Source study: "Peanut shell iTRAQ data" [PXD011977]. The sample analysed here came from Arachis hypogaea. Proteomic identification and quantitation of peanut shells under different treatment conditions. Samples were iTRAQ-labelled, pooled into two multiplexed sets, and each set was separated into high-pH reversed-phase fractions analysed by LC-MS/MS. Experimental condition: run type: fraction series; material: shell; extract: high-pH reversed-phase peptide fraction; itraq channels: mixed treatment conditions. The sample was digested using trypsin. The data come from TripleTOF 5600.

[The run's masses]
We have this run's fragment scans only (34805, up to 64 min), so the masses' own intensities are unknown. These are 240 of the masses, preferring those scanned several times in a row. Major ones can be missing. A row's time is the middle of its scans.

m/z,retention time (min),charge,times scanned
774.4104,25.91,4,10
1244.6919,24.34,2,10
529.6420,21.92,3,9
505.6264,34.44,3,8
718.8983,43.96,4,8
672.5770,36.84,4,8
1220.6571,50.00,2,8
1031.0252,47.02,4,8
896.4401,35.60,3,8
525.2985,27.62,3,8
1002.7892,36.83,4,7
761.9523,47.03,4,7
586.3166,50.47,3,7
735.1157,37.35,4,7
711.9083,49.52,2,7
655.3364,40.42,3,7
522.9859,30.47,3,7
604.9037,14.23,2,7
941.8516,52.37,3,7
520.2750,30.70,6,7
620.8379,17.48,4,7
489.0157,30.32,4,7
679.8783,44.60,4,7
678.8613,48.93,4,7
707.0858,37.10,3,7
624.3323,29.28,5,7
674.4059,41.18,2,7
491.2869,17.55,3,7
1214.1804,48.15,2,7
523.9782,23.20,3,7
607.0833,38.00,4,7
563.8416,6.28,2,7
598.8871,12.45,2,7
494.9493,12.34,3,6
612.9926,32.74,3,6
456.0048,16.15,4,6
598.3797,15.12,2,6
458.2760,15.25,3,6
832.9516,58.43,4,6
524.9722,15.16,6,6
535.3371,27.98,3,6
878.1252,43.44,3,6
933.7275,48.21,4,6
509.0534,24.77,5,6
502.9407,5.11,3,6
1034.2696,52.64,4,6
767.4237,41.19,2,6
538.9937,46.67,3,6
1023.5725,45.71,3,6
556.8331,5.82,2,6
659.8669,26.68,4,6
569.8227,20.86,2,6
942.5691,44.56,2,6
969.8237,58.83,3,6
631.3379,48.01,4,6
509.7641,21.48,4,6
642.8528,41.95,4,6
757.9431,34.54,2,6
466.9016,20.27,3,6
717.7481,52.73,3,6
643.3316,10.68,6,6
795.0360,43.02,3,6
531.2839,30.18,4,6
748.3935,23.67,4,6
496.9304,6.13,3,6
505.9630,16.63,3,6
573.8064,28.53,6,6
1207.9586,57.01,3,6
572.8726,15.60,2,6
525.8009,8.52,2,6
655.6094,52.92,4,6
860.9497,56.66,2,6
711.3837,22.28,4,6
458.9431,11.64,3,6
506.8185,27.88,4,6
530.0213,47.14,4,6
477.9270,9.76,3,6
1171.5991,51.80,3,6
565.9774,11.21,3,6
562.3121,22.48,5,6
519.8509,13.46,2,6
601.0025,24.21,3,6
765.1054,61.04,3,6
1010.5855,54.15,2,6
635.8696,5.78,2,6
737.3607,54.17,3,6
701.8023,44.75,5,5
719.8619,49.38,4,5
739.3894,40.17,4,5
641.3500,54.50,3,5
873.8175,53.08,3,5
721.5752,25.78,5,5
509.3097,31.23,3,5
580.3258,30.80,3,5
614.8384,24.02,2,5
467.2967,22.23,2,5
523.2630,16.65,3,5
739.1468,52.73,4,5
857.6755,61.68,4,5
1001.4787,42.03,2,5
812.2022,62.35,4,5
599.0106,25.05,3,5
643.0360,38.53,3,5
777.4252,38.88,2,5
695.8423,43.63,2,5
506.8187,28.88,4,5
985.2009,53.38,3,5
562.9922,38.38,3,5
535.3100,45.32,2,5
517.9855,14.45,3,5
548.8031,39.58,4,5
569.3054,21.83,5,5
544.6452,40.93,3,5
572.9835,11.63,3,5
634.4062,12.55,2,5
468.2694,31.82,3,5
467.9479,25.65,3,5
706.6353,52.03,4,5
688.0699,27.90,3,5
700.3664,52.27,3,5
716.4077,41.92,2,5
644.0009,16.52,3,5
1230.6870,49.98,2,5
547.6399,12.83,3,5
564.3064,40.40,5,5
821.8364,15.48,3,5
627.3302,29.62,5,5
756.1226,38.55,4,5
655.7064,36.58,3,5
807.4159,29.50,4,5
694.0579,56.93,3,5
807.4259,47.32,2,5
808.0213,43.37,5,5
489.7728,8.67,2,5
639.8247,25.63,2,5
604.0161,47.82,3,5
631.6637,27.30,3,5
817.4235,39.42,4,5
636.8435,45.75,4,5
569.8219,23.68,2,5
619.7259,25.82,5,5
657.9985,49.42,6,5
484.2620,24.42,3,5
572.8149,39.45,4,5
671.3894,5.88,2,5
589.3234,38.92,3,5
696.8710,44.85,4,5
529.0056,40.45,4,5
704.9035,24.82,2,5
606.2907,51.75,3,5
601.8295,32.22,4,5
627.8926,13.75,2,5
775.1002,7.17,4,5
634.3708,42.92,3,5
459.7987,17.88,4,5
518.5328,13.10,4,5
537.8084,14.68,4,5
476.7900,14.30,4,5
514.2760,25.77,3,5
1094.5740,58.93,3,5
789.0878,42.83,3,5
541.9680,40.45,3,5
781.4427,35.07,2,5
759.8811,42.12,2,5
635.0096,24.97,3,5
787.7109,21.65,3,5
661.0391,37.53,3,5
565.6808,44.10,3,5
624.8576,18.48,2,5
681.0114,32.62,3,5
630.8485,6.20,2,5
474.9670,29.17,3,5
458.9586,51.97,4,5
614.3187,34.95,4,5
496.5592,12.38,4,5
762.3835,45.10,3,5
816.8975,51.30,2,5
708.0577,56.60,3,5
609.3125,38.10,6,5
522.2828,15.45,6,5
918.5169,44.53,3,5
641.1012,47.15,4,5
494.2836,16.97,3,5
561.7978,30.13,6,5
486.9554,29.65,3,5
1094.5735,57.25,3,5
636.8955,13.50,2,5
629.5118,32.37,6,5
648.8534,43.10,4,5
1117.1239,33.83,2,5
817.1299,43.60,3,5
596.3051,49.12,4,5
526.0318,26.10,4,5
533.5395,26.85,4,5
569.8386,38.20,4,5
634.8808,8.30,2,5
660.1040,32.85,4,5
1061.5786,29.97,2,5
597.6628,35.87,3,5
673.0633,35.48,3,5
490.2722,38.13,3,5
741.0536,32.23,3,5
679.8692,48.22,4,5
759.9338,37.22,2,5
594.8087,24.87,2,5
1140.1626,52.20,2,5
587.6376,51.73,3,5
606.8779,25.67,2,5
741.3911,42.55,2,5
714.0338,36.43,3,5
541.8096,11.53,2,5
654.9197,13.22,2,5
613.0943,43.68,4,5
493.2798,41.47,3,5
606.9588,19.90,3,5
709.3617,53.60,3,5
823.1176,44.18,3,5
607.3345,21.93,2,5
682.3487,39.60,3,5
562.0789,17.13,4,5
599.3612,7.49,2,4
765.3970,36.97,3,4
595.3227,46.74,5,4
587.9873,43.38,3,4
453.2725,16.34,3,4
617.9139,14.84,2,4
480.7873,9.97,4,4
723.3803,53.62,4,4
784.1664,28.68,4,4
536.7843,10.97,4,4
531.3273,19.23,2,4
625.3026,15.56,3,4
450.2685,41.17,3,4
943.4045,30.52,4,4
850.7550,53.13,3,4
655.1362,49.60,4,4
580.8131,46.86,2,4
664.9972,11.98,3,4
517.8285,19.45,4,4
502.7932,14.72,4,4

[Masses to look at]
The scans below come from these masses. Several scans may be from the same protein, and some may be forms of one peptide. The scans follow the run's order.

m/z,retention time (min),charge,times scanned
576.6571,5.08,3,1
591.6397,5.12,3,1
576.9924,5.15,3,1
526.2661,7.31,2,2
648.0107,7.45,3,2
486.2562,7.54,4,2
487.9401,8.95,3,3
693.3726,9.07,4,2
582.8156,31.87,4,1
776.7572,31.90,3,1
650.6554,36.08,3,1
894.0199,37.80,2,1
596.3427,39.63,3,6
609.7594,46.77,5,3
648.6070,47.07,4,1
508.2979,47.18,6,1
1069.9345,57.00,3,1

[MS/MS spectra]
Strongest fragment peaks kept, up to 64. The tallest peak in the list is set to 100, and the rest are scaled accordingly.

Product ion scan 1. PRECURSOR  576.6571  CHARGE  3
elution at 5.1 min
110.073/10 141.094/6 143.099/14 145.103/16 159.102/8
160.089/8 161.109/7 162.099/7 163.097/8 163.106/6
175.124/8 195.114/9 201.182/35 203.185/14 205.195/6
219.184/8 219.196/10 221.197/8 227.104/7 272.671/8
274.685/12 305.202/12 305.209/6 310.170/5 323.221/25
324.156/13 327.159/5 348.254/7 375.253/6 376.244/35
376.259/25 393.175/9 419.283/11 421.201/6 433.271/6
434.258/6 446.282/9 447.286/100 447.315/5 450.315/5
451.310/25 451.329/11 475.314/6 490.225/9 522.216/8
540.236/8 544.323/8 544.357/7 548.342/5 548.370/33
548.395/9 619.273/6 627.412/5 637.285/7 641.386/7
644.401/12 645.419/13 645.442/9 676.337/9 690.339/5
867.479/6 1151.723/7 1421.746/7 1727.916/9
Peak assignments: 451.31 -> y1 +K[iTRAQ8plex], 548.37 -> y2 +P, 274.69 -> y2++, 645.42 -> y3 +P, 323.22 -> y3++, 376.24 -> b1 +[iTRAQ8plex]-A, 447.29 -> b2 +A, 544.32 -> b3 +P, 641.39 -> b4 +P, 867.48 -> b6 +PE, 348.25 -> a1, 419.28 -> a2, 421.20 -> int. PPPE, 305.21 -> whole tag
Best hit: [iTRAQ8plex]-AAPPPESEPPK[iTRAQ8plex]
Probability correct: 99%
Not ruled out: none in contention

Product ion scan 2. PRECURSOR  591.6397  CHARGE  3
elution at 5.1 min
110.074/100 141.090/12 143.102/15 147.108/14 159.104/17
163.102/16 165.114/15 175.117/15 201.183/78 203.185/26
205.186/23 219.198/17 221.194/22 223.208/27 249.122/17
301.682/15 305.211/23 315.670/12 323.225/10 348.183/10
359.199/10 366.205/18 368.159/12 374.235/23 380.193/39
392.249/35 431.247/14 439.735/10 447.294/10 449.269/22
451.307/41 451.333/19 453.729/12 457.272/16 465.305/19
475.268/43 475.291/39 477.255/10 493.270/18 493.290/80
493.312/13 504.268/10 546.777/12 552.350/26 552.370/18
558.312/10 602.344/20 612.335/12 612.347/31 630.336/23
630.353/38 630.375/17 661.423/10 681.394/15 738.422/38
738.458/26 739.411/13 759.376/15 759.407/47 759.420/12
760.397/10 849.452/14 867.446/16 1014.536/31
Peak assignments: 552.37 -> y2 +TK[iTRAQ8plex], 738.42 -> y4 +GE, 1014.54 -> y6 +FE, 392.25 -> b1 +[iTRAQ8plex]-S, 493.29 -> b2 +T, 630.35 -> b3 +H, 759.41 -> b4 +E, 380.19 -> b4++, 453.73 -> b5++ +F, 546.78 -> b7++ +EG, 849.45 -> y5-H2O, 475.29 -> b2-H2O, 612.34 -> b3-H2O, 465.31 -> a2, 368.16 -> int. THE, 110.07 -> immonium H, 305.21 -> whole tag
Best hit: [iTRAQ8plex]-STHEFEGETK[iTRAQ8plex]
Probability correct: 99%
Not ruled out: none in contention

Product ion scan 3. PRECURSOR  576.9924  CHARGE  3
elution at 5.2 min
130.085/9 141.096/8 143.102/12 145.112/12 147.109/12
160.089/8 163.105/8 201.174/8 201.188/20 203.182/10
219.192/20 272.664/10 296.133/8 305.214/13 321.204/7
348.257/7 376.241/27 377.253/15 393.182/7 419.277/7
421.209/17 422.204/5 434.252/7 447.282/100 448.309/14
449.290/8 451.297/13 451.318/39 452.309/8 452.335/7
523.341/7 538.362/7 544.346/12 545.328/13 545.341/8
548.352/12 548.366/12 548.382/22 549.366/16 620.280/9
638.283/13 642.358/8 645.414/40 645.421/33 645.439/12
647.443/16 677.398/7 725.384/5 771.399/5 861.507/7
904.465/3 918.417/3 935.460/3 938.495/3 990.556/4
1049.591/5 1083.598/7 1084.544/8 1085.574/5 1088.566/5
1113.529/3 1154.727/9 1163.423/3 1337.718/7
Peak assignments: 451.32 -> y1 +K[iTRAQ8plex], 548.37 -> y2 +P, 645.42 -> y3 +P, 861.51 -> y5 +SE, 990.56 -> y6 +E, 447.28 -> b2 +[iTRAQ8plex]-AA, 544.35 -> b3 +P, 348.26 -> a1, 421.21 -> int. PPPE, 305.21 -> whole tag, 549.37 -> y2 isotope
Best hit: [iTRAQ8plex]-AAPPPESEPPK[iTRAQ8plex] via the M+1 peak
Probability correct: 99%
Not ruled out: none in contention

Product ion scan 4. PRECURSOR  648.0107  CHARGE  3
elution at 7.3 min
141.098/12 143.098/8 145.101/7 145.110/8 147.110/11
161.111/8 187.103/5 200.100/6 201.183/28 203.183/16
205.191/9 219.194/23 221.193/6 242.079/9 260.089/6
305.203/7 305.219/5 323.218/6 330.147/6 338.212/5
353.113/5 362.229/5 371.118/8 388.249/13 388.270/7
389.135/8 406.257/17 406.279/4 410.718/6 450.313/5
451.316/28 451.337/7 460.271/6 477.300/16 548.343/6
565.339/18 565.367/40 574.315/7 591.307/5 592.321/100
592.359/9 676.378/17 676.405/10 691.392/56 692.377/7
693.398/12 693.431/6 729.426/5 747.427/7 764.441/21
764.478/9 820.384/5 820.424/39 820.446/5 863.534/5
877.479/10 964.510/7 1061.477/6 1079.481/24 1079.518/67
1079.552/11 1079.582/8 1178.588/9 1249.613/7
Peak assignments: 451.32 -> y1 +K[iTRAQ8plex], 565.37 -> y2 +N, 693.43 -> y3 +Q, 863.53 -> y5 +VA, 406.26 -> b1 +[iTRAQ8plex]-T, 477.30 -> b2 +A, 592.32 -> b3 +D, 691.39 -> b4 +V, 820.42 -> b5 +E, 1079.52 -> b8 +GSD, 1178.59 -> b9 +V, 1249.61 -> b10 +A, 548.34 -> y2-NH3, 676.41 -> y3-NH3, 747.43 -> y4-NH3, 574.32 -> b3-H2O, 242.08 -> int. GSD-H2O, 260.09 -> int. GSD
Best hit: [iTRAQ8plex]-TADVEGSDVAQNK[iTRAQ8plex]
Probability correct: 99%
Not ruled out: none in contention

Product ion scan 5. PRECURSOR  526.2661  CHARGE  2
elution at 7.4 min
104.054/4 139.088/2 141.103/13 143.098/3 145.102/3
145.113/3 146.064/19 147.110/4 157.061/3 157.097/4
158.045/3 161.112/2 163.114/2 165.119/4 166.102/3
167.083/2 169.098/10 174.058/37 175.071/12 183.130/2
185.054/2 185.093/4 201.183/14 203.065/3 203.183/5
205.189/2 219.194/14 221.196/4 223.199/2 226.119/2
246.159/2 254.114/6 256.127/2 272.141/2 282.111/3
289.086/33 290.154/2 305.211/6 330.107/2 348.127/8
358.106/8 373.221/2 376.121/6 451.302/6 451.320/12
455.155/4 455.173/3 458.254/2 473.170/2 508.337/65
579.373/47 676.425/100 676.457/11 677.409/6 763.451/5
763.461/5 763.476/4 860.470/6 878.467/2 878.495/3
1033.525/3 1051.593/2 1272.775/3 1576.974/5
Peak assignments: 451.32 -> y1 +K[iTRAQ8plex], 508.34 -> y2 +G, 579.37 -> y3 +A, 676.43 -> y4 +P, 763.46 -> y5 +S, 878.50 -> y6 +D, 174.06 -> b1 +[Acetyl]-M, 289.09 -> b2 +D, 376.12 -> b3 +S, 473.17 -> b4 +P, 860.47 -> y6-H2O, 358.11 -> b3-H2O, 455.16 -> b4-H2O, 146.06 -> a1, 348.13 -> a3, 141.10 -> int. PA-CO, 157.10 -> int. SP-CO, 167.08 -> int. SP-H2O, 169.10 -> int. PA, 175.07 -> int. DS-CO, 185.05 -> int. DS-H2O, 185.09 -> int. SP, 203.07 -> int. DS, 226.12 -> int. PAG, 256.13 -> int. SPA, 104.05 -> immonium M, 305.21 -> whole tag
Best hit: [Acetyl]-MDSPAGK[iTRAQ8plex]
Probability correct: 99%
Not ruled out: none in contention

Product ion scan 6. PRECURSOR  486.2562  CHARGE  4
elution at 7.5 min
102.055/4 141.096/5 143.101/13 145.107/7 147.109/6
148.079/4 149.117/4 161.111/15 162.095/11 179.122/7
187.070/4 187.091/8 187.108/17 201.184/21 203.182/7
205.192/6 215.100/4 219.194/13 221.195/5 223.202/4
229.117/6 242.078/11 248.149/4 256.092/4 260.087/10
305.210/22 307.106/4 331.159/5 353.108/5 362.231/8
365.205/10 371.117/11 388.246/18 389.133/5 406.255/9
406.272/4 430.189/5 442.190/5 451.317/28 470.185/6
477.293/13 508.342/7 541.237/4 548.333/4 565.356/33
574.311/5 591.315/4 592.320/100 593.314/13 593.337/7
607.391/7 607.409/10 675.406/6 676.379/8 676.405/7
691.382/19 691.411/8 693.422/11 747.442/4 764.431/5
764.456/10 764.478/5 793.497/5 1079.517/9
The same neutral mass as scan 4, in a different charge state and at about the same time. Shared peaks include scan 4's b1, b2, b3, b4, b8, y1, y2 and y3.
Peak assignments: 451.32 -> y1 +K[iTRAQ8plex], 565.36 -> y2 +N, 693.42 -> y3 +Q, 764.46 -> y4 +A, 406.26 -> b1 +[iTRAQ8plex]-T, 477.29 -> b2 +A, 592.32 -> b3 +D, 691.38 -> b4 +V, 1079.52 -> b8, 548.33 -> y2-NH3, 675.41 -> y3-H2O, 676.41 -> y3-NH3, 747.44 -> y4-NH3, 574.31 -> b3-H2O, 260.09 -> int. GSD, 102.06 -> immonium E, 305.21 -> whole tag
Best hit: [iTRAQ8plex]-TADVEGSDVAQNK[iTRAQ8plex]
Probability correct: 99%
Not ruled out: none in contention

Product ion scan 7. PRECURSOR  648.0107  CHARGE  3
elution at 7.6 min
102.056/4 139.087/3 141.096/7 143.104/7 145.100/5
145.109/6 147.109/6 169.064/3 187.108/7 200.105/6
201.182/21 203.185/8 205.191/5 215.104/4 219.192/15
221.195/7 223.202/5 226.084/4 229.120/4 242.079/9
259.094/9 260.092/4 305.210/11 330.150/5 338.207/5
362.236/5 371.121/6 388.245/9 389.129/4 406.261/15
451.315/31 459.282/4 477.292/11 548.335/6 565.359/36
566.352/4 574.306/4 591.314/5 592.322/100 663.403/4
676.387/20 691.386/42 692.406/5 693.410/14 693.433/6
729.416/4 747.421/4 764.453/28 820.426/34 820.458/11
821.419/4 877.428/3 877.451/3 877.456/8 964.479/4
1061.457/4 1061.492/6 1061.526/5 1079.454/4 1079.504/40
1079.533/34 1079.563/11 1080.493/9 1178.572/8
Same precursor as scan 4 and at about the same time. Shared peaks include scan 4's b2, b3, b4, b5, b8, b9, y1 and y2.
Peak assignments: 451.32 -> y1 +K[iTRAQ8plex], 565.36 -> y2 +N, 693.41 -> y3 +Q, 764.45 -> y4 +A, 406.26 -> b1 +[iTRAQ8plex]-T, 477.29 -> b2 +A, 592.32 -> b3 +D, 691.39 -> b4 +V, 820.43 -> b5 +E, 877.46 -> b6 +G, 964.48 -> b7 +S, 1079.50 -> b8 +D, 1178.57 -> b9 +V, 548.34 -> y2-NH3, 676.39 -> y3-NH3, 747.42 -> y4-NH3, 459.28 -> b2-H2O, 574.31 -> b3-H2O, 1061.49 -> b8-H2O, 389.13 -> int. EGSD, 305.21 -> whole tag
Best hit: [iTRAQ8plex]-TADVEGSDVAQNK[iTRAQ8plex]
Probability correct: 99%
Not ruled out: none in contention

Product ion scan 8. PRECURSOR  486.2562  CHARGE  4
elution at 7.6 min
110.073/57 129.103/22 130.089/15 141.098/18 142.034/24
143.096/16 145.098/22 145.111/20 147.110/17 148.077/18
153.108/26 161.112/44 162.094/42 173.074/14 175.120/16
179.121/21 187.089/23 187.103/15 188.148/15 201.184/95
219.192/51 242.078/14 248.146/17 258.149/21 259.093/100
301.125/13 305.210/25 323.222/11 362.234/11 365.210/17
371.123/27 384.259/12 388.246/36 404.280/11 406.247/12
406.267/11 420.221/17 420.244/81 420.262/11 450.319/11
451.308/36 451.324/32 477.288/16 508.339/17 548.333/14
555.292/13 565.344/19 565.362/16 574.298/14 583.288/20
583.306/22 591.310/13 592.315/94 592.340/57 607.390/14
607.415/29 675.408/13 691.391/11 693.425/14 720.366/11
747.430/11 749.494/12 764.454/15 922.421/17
Same precursor as scan 6 and at about the same time. Recurring here: scan 6's b2, b3, b4, y1, y2, y3 and y4.
Peak assignments: 451.32 -> y1 +K[iTRAQ8plex], 565.36 -> y2 +N, 693.43 -> y3 +Q, 764.45 -> y4 +A, 406.27 -> b1 +[iTRAQ8plex]-T, 477.29 -> b2 +A, 592.32 -> b3 +D, 691.39 -> b4 +V, 548.33 -> y2-NH3, 675.41 -> y3-H2O, 747.43 -> y4-NH3
Best hit: [iTRAQ8plex]-TADVEGSDVAQNK[iTRAQ8plex]
Probability correct: 90%
Not ruled out: none in contention

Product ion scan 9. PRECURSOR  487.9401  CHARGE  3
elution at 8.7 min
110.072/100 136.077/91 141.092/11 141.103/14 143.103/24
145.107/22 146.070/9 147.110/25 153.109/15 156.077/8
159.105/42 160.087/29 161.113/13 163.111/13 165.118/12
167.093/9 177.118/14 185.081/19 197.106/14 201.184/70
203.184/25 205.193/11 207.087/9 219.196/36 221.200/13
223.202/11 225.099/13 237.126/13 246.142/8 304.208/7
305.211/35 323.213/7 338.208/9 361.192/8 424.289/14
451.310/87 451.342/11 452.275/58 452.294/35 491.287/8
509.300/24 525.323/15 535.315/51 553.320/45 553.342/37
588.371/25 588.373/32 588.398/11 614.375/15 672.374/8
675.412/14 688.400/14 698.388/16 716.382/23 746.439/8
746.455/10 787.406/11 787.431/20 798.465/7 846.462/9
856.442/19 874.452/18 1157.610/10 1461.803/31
Peak assignments: 451.31 -> y1 +K[iTRAQ8plex], 588.37 -> y2 +H, 675.41 -> y3 +S, 338.21 -> y3++, 746.44 -> y4 +A, 452.28 -> b1 +[iTRAQ8plex]-F, 553.32 -> b2 +T, 716.38 -> b3 +Y, 787.43 -> b4 +A, 874.45 -> b5 +S, 535.32 -> b2-H2O, 698.39 -> b3-H2O, 856.44 -> b5-H2O, 424.29 -> a1, 525.32 -> a2, 688.40 -> a3, 846.46 -> a5, 110.07 -> immonium H, 136.08 -> immonium Y, 305.21 -> whole tag
Best hit: [iTRAQ8plex]-FTYASHK[iTRAQ8plex]
Probability correct: 99%
Not ruled out: none in contention

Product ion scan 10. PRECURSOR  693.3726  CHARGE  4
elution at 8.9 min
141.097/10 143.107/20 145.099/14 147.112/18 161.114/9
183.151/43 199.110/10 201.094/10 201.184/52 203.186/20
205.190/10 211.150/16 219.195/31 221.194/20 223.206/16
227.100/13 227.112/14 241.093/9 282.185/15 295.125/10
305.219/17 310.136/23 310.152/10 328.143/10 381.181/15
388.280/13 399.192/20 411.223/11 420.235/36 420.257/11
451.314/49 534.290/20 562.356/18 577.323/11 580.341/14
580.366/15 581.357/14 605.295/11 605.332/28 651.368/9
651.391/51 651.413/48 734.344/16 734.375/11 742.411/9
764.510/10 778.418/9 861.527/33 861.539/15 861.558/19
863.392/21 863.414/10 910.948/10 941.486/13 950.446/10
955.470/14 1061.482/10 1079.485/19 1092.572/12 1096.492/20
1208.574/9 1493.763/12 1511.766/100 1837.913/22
Peak assignments: 451.31 -> y1 +K[iTRAQ8plex], 580.37 -> y2 +E, 651.39 -> y3 +A, 861.54 -> y5 +PI, 420.24 -> b1 +[iTRAQ8plex]-D, 534.29 -> b3 +GG, 605.33 -> b4 +A, 734.38 -> b5 +E, 863.41 -> b6 +E, 950.45 -> b7 +S, 1079.49 -> b8 +E, 1511.77 -> b9 +K[iTRAQ8plex], 955.47 -> b13++, 562.36 -> y2-H2O, 1061.48 -> b8-H2O, 1493.76 -> b9-H2O, 910.95 -> b12-H2O++, 577.32 -> a4, 282.19 -> int. API, 399.19 -> int. PETA, 411.22 -> int. PIAE
Best hit: [iTRAQ8plex]-DGGAEESEK[iTRAQ8plex]PETAPIAEK[iTRAQ8plex]
Probability correct: 99%
Not ruled out: none in contention

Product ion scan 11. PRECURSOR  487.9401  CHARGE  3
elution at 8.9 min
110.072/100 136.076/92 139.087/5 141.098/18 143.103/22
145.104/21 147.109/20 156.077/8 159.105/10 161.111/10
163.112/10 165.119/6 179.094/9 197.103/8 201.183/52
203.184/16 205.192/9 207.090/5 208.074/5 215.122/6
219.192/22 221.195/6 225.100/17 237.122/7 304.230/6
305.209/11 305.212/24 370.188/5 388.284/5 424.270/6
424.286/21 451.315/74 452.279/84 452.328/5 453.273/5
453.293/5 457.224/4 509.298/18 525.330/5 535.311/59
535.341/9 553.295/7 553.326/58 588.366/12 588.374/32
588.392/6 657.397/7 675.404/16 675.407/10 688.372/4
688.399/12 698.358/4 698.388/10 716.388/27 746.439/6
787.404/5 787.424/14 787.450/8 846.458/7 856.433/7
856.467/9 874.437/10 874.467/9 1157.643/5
The same precursor as scan 9 and at about the same time. The peaks in common include that scan's b1, b2, b3, b4, y1, y2, y3 and y4.
Peak assignments: 451.32 -> y1 +K[iTRAQ8plex], 588.37 -> y2 +H, 675.41 -> y3 +S, 746.44 -> y4 +A, 452.28 -> b1 +[iTRAQ8plex]-F, 553.33 -> b2 +T, 716.39 -> b3 +Y, 787.42 -> b4 +A, 657.40 -> y3-H2O, 535.31 -> b2-H2O, 424.29 -> a1, 525.33 -> a2, 688.40 -> a3, 110.07 -> immonium H, 136.08 -> immonium Y, 305.21 -> whole tag
Best hit: [iTRAQ8plex]-FTYASHK[iTRAQ8plex]
Probability correct: 99%
Not ruled out: none in contention

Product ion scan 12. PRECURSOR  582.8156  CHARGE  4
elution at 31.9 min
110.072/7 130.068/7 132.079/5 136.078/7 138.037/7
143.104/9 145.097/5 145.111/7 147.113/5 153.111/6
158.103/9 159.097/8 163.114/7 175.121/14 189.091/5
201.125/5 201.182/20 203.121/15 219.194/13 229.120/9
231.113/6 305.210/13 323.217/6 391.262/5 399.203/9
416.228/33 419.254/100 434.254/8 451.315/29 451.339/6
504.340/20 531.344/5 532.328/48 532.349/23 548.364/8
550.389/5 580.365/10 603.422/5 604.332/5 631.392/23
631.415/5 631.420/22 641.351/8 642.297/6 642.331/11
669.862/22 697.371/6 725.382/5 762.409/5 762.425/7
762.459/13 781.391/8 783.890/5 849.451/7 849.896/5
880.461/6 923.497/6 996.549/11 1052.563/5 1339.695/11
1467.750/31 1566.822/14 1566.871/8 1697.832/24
Peak assignments: 175.12 -> y1 +R, 416.23 -> y4 +PGS, 642.33 -> y6 +PE, 996.55 -> y9 +VVR, 641.35 -> y12++ +GLD, 669.86 -> y13++ +G, 1467.75 -> y14 +E, 1566.82 -> y15 +V, 1697.83 -> y16 +M, 849.45 -> y16++, 419.25 -> b1 +[iTRAQ8plex]-N, 532.35 -> b2 +I, 631.42 -> b3 +V, 762.46 -> b4 +M, 399.20 -> y4-NH3, 781.39 -> y7-NH3, 880.46 -> y8-NH3, 604.33 -> y11-NH3++, 725.38 -> y14-H2O++, 391.26 -> a1, 504.34 -> a2, 603.42 -> a3, 201.13 -> int. VE-CO, 229.12 -> int. VE
Best hit: [iTRAQ8plex]-NIVMVEGGLDVVRPEPGSR
Probability correct: 99%
Not ruled out: none in contention

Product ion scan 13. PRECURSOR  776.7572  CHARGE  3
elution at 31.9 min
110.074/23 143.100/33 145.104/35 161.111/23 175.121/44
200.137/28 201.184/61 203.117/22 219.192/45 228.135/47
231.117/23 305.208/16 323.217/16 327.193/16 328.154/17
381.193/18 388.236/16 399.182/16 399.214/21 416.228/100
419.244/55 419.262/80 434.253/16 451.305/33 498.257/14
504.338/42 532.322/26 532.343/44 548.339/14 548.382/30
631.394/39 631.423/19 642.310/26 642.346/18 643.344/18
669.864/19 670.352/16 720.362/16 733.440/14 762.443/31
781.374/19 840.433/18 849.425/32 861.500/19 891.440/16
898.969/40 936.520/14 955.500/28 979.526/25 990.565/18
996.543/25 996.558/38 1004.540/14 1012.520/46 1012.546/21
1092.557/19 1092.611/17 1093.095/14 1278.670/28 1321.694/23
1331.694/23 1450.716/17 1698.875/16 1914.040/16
Same neutral mass as scan 12, in a different charge state and at about the same time. Shared peaks include that scan's b1, b2, b4, y1, y4, y9 and y13++.
Peak assignments: 175.12 -> y1 +R, 416.23 -> y4 +PGS, 642.31 -> y6 +PE, 996.56 -> y9 +VVR, 669.86 -> y13++, 849.43 -> y16++ +MVE, 898.97 -> y17++ +V, 955.50 -> y18++ +I, 419.26 -> b1 +[iTRAQ8plex]-N, 532.34 -> b2 +I, 762.44 -> b4 +VM, 861.50 -> b5 +V, 990.57 -> b6 +E, 979.53 -> y9-NH3, 1321.69 -> y13-NH3, 1450.72 -> y14-NH3, 840.43 -> y16-H2O++, 996.54 -> b16-H2O++, 504.34 -> a2, 228.14 -> int. GGL
Best hit: [iTRAQ8plex]-NIVMVEGGLDVVRPEPGSR
Probability correct: 99%
Not ruled out: none in contention

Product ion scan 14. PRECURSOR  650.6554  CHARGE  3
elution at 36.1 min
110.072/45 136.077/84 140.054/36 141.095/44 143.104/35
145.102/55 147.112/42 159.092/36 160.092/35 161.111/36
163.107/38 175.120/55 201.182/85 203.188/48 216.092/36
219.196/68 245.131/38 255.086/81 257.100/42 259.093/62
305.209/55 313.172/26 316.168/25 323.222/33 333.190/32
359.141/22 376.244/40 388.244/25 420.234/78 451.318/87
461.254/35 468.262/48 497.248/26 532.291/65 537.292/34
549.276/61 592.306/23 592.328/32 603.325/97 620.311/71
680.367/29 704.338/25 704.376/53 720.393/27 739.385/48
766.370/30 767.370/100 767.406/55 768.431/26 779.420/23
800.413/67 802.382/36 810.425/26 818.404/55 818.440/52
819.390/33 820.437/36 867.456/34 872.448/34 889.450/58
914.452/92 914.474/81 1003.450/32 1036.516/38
Peak assignments: 175.12 -> y1 +R, 333.19 -> y3 +AS, 461.25 -> y4 +Q, 532.29 -> y5 +A, 603.33 -> y6 +A, 704.38 -> y7 +T, 818.40 -> y8 +N, 889.45 -> y9 +A, 1036.52 -> y10 +F, 592.31 -> y11++ +F, 420.23 -> b1 +[iTRAQ8plex]-N[Deamidated], 549.28 -> b2 +E, 620.31 -> b3 +A, 914.45 -> b5 +FF, 316.17 -> y3-NH3, 800.41 -> y8-H2O, 592.33 -> a3
Best hit: [iTRAQ8plex]-N[Deamidated]EAFFFANTAAQASR
Probability correct: 99%
Not ruled out: none in contention

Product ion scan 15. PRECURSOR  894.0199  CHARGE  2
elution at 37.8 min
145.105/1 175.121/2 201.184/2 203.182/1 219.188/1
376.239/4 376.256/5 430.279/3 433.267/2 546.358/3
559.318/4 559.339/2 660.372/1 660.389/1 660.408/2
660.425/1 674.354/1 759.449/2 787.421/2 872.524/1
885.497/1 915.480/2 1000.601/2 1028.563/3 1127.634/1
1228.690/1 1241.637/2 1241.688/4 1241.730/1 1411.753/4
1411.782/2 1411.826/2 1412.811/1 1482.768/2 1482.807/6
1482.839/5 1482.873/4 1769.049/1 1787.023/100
Peak assignments: 175.12 -> y1 +R, 430.28 -> y4 +AAL, 559.32 -> y5 +E, 674.35 -> y6 +D, 787.42 -> y7 +I, 915.48 -> y8 +Q, 1028.56 -> y9 +I, 1127.63 -> y10 +V, 1241.69 -> y11 +N, 1411.78 -> y13 +GI, 376.26 -> b1 +[iTRAQ8plex]-A, 433.27 -> b2 +G, 546.36 -> b3 +I, 660.39 -> b4 +N, 759.45 -> b5 +V, 1000.60 -> b7 +IQ, 1228.69 -> b9 +ID, 1411.75 -> b11-NH3, 1482.81 -> b12-NH3, 885.50 -> prec-NH3++, 1787.02 -> prec
Best hit: [iTRAQ8plex]-AGINVIQIDEAALR
Probability correct: 99%
Not ruled out: none in contention

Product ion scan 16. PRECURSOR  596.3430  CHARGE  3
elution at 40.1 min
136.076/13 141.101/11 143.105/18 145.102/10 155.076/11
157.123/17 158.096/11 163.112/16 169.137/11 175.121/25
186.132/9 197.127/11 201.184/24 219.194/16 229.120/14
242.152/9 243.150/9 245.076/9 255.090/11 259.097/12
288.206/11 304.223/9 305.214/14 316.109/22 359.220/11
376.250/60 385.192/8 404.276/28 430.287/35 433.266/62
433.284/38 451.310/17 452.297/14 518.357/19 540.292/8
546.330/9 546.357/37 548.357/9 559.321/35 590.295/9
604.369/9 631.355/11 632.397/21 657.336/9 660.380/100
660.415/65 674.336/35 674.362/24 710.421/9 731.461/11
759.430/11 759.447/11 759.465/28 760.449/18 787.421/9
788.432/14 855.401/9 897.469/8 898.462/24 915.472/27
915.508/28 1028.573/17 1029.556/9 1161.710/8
The same neutral mass as scan 15, at another charge, but 2 min later. Recurring here: that scan's b2, b3, b5, y1, y5, y7, y8 and y9.
Peak assignments: 175.12 -> y1 +R, 288.21 -> y2 +L, 559.32 -> y5 +EAA, 674.34 -> y6 +D, 787.42 -> y7 +I, 915.47 -> y8 +Q, 1028.57 -> y9 +I, 376.25 -> b1 +[iTRAQ8plex]-A, 433.27 -> b2 +G, 546.36 -> b3 +I, 759.47 -> b5 +NV, 897.47 -> y8-H2O, 898.46 -> y8-NH3, 518.36 -> a3, 305.21 -> whole tag
Best hit: [iTRAQ8plex]-AGINVIQIDEAALR
Probability correct: 99%
Not ruled out: none in contention

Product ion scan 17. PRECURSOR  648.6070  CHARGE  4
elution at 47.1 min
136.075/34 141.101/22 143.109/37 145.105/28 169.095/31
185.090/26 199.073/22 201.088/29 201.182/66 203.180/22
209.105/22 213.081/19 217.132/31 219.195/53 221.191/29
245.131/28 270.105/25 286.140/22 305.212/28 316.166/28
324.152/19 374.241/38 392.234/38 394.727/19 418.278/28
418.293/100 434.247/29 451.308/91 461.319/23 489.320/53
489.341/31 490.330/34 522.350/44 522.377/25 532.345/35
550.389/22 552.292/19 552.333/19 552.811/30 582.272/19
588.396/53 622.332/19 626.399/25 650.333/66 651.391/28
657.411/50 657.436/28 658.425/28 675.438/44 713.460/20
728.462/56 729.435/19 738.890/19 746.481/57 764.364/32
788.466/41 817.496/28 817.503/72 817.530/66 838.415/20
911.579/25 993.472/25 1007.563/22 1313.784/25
Peak assignments: 451.31 -> y1 +K[iTRAQ8plex], 522.35 -> y2 +A, 651.39 -> y3 +E, 788.47 -> y4 +H, 394.73 -> y4++, 838.42 -> y13++, 418.29 -> b1 +[iTRAQ8plex]-L, 489.34 -> b2 +A, 588.40 -> b3 +V, 675.44 -> b4 +S, 746.48 -> b5 +A, 817.50 -> b6 +A, 657.44 -> b4-H2O, 728.46 -> b5-H2O, 286.14 -> int. VAD, 316.17 -> int. PFA, 305.21 -> whole tag
Best hit: [iTRAQ8plex]-LAVSAAVAESVADPFAHEAK[iTRAQ8plex]
Probability correct: 90%
Not ruled out: none in contention

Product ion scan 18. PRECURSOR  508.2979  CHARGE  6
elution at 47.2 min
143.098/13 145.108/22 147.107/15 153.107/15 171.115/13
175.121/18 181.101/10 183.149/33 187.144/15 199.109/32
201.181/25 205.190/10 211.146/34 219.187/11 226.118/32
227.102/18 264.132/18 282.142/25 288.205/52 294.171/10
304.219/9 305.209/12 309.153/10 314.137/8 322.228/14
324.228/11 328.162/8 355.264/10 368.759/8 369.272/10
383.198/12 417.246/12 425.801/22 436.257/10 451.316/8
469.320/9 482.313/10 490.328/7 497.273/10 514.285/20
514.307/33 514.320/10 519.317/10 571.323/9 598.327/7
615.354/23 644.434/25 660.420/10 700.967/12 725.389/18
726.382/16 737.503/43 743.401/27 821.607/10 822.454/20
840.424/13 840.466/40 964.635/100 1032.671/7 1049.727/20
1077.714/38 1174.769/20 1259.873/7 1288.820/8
Peak assignments: 175.12 -> y1 +R, 288.21 -> y2 +L, 417.25 -> y3 +E, 514.31 -> y4 +P, 615.35 -> y5 +T, 743.40 -> y6 +Q, 840.47 -> y7 +P, 737.50 -> b1 +[iTRAQ8plex]-K[iTRAQ8plex], 425.80 -> b2++ +L, 964.64 -> b3 +N, 1077.71 -> b4 +L, 1174.77 -> b5 +P, 644.43 -> b6++ +I, 700.97 -> b7++ +L, 497.27 -> y4-NH3, 598.33 -> y5-NH3, 725.39 -> y6-H2O, 726.38 -> y6-NH3, 822.45 -> y7-H2O, 1049.73 -> a4, 183.15 -> int. LP-CO, 199.11 -> int. PT, 211.15 -> int. LP, 226.12 -> int. PQ, 227.10 -> int. PE, 324.23 -> int. LPI, 514.29 -> int. PTTTI
Best hit: [iTRAQ8plex]-K[iTRAQ8plex]LNLPILPTTTIGSFPQTPELR
Probability correct: 99%
Not ruled out: none in contention

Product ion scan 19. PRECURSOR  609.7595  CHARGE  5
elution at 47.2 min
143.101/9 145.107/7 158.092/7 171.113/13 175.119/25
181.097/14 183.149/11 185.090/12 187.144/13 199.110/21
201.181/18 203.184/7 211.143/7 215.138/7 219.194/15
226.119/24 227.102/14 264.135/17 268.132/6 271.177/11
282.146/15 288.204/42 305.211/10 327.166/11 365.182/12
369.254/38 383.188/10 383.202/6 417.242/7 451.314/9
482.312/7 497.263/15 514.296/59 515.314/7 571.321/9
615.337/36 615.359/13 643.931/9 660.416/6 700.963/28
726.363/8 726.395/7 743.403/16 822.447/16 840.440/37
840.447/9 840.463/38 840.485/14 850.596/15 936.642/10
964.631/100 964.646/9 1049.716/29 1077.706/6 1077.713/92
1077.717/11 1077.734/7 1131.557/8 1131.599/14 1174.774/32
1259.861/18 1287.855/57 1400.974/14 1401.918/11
The same neutral mass as scan 18, at another charge and at about the same time. Shared peaks include scan 18's b5, b7++, y1, y2, y3, y4, y6 and y7.
Peak assignments: 175.12 -> y1 +R, 288.20 -> y2 +L, 417.24 -> y3 +E, 514.30 -> y4 +P, 615.34 -> y5 +T, 743.40 -> y6 +Q, 840.46 -> y7 +P, 1131.60 -> y10 +GSF, 369.25 -> b1++ +[iTRAQ8plex]-K[iTRAQ8plex], 850.60 -> b2 +L, 964.65 -> b3 +N, 1077.72 -> b4 +L, 1174.77 -> b5 +P, 1287.86 -> b6 +I, 700.96 -> b7++ +L, 158.09 -> y1-NH3, 271.18 -> y2-NH3, 497.26 -> y4-NH3, 822.45 -> y7-H2O, 936.64 -> a3, 1259.86 -> a6, 171.11 -> int. IG, 183.15 -> int. LP-CO, 187.14 -> int. TI-CO, 211.14 -> int. LP, 215.14 -> int. TI, 226.12 -> int. PQ, 227.10 -> int. PE, 327.17 -> int. PQT, 305.21 -> whole tag
Best hit: [iTRAQ8plex]-K[iTRAQ8plex]LNLPILPTTTIGSFPQTPELR
Probability correct: 99%
Not ruled out: none in contention

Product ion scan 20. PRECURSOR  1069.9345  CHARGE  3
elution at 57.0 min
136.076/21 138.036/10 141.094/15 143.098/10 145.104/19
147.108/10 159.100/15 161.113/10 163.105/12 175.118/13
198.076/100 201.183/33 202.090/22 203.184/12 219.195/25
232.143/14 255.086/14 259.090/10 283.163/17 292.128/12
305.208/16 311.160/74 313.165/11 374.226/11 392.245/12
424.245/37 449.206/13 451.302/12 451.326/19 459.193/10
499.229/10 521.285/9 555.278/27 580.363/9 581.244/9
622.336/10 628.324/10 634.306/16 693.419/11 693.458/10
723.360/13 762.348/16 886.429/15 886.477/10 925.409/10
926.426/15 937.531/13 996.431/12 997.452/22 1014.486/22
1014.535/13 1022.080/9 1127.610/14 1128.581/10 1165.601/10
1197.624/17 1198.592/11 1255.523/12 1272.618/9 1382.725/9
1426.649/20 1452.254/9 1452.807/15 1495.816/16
Peak assignments: 451.33 -> y1 +K[iTRAQ8plex], 580.36 -> y2 +E, 693.46 -> y3 +L, 937.53 -> y5 +ED, 392.25 -> b1 +[iTRAQ8plex]-S, 521.29 -> b2 +E, 622.34 -> b3 +T, 886.43 -> b5 +TY, 1014.49 -> b6 +Q, 1127.61 -> b7 +I, 1382.73 -> b10 +ALA, 1495.82 -> b11 +I, 1022.08 -> b13++ +K[iTRAQ8plex]D, 136.08 -> immonium Y
Best hit: [iTRAQ8plex]-SETTYQIALAIK[iTRAQ8plex]DEVEDLEK[iTRAQ8plex]
Probability correct: 99%
Not ruled out: none in contention

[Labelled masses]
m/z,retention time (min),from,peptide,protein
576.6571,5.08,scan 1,[iTRAQ8plex]-AAPPPESEPPK[iTRAQ8plex],MBD domain-containing protein (A0A445AW10)
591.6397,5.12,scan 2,[iTRAQ8plex]-STHEFEGETK[iTRAQ8plex],MBD domain-containing protein (A0A445AW10)
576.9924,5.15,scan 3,[iTRAQ8plex]-AAPPPESEPPK[iTRAQ8plex] via the M+1 peak,MBD domain-containing protein (A0A445AW10)
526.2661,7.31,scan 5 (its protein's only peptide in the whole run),[Acetyl]-MDSPAGK[iTRAQ8plex],Histone H2A (A0A445A9Q5) (rests on one peptide)
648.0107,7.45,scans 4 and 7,[iTRAQ8plex]-TADVEGSDVAQNK[iTRAQ8plex],MBD domain-containing protein (A0A445AW10)
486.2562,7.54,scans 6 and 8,[iTRAQ8plex]-TADVEGSDVAQNK[iTRAQ8plex],MBD domain-containing protein (A0A445AW10)
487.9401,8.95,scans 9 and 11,[iTRAQ8plex]-FTYASHK[iTRAQ8plex],5-methyltetrahydropteroyltriglutamate--homocysteine S-methyltransferase (A0A444YR86)
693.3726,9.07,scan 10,[iTRAQ8plex]-DGGAEESEK[iTRAQ8plex]PETAPIAEK[iTRAQ8plex],MBD domain-containing protein (A0A445AW10)
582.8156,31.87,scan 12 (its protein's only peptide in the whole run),[iTRAQ8plex]-NIVMVEGGLDVVRPEPGSR,Cupin type-1 domain-containing protein (A0A445CPP8) (rests on one peptide)
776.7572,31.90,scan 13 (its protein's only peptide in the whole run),[iTRAQ8plex]-NIVMVEGGLDVVRPEPGSR,Cupin type-1 domain-containing protein (A0A445CPP8) (rests on one peptide)
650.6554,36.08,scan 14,[iTRAQ8plex]-N[Deamidated]EAFFFANTAAQASR,5-methyltetrahydropteroyltriglutamate--homocysteine S-methyltransferase (A0A444YR86)
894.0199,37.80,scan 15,[iTRAQ8plex]-AGINVIQIDEAALR,5-methyltetrahydropteroyltriglutamate--homocysteine S-methyltransferase (A0A444YR86)
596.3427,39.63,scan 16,[iTRAQ8plex]-AGINVIQIDEAALR,5-methyltetrahydropteroyltriglutamate--homocysteine S-methyltransferase (A0A444YR86)
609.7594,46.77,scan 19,[iTRAQ8plex]-K[iTRAQ8plex]LNLPILPTTTIGSFPQTPELR,5-methyltetrahydropteroyltriglutamate--homocysteine S-methyltransferase (A0A444YR86)
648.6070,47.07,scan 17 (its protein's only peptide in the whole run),[iTRAQ8plex]-LAVSAAVAESVADPFAHEAK[iTRAQ8plex],Ribonuclease (A0A444ZY78) (rests on one peptide)
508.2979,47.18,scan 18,[iTRAQ8plex]-K[iTRAQ8plex]LNLPILPTTTIGSFPQTPELR,5-methyltetrahydropteroyltriglutamate--homocysteine S-methyltransferase (A0A444YR86)
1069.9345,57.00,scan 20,[iTRAQ8plex]-SETTYQIALAIK[iTRAQ8plex]DEVEDLEK[iTRAQ8plex],5-methyltetrahydropteroyltriglutamate--homocysteine S-methyltransferase (A0A444YR86)

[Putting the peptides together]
- Scans 1, 2, 3, 4, 6, 7, 8 and 10: 4 peptides of MBD domain-containing protein (Ahy_B01g055378, A0A445AW10). These scans cover residues 168-178, 266-278, 290-307 and 318-327 of its 358 residues.
- Scans 9, 11, 14, 15, 16, 18, 19 and 20: 5 peptides of 5-methyltetrahydropteroyltriglutamate--homocysteine S-methyltransferase (Ahy_B06g084100, A0A444YR86). These scans cover residues 167-173, 411-425, 464-485 and 615-648 of its 801 residues.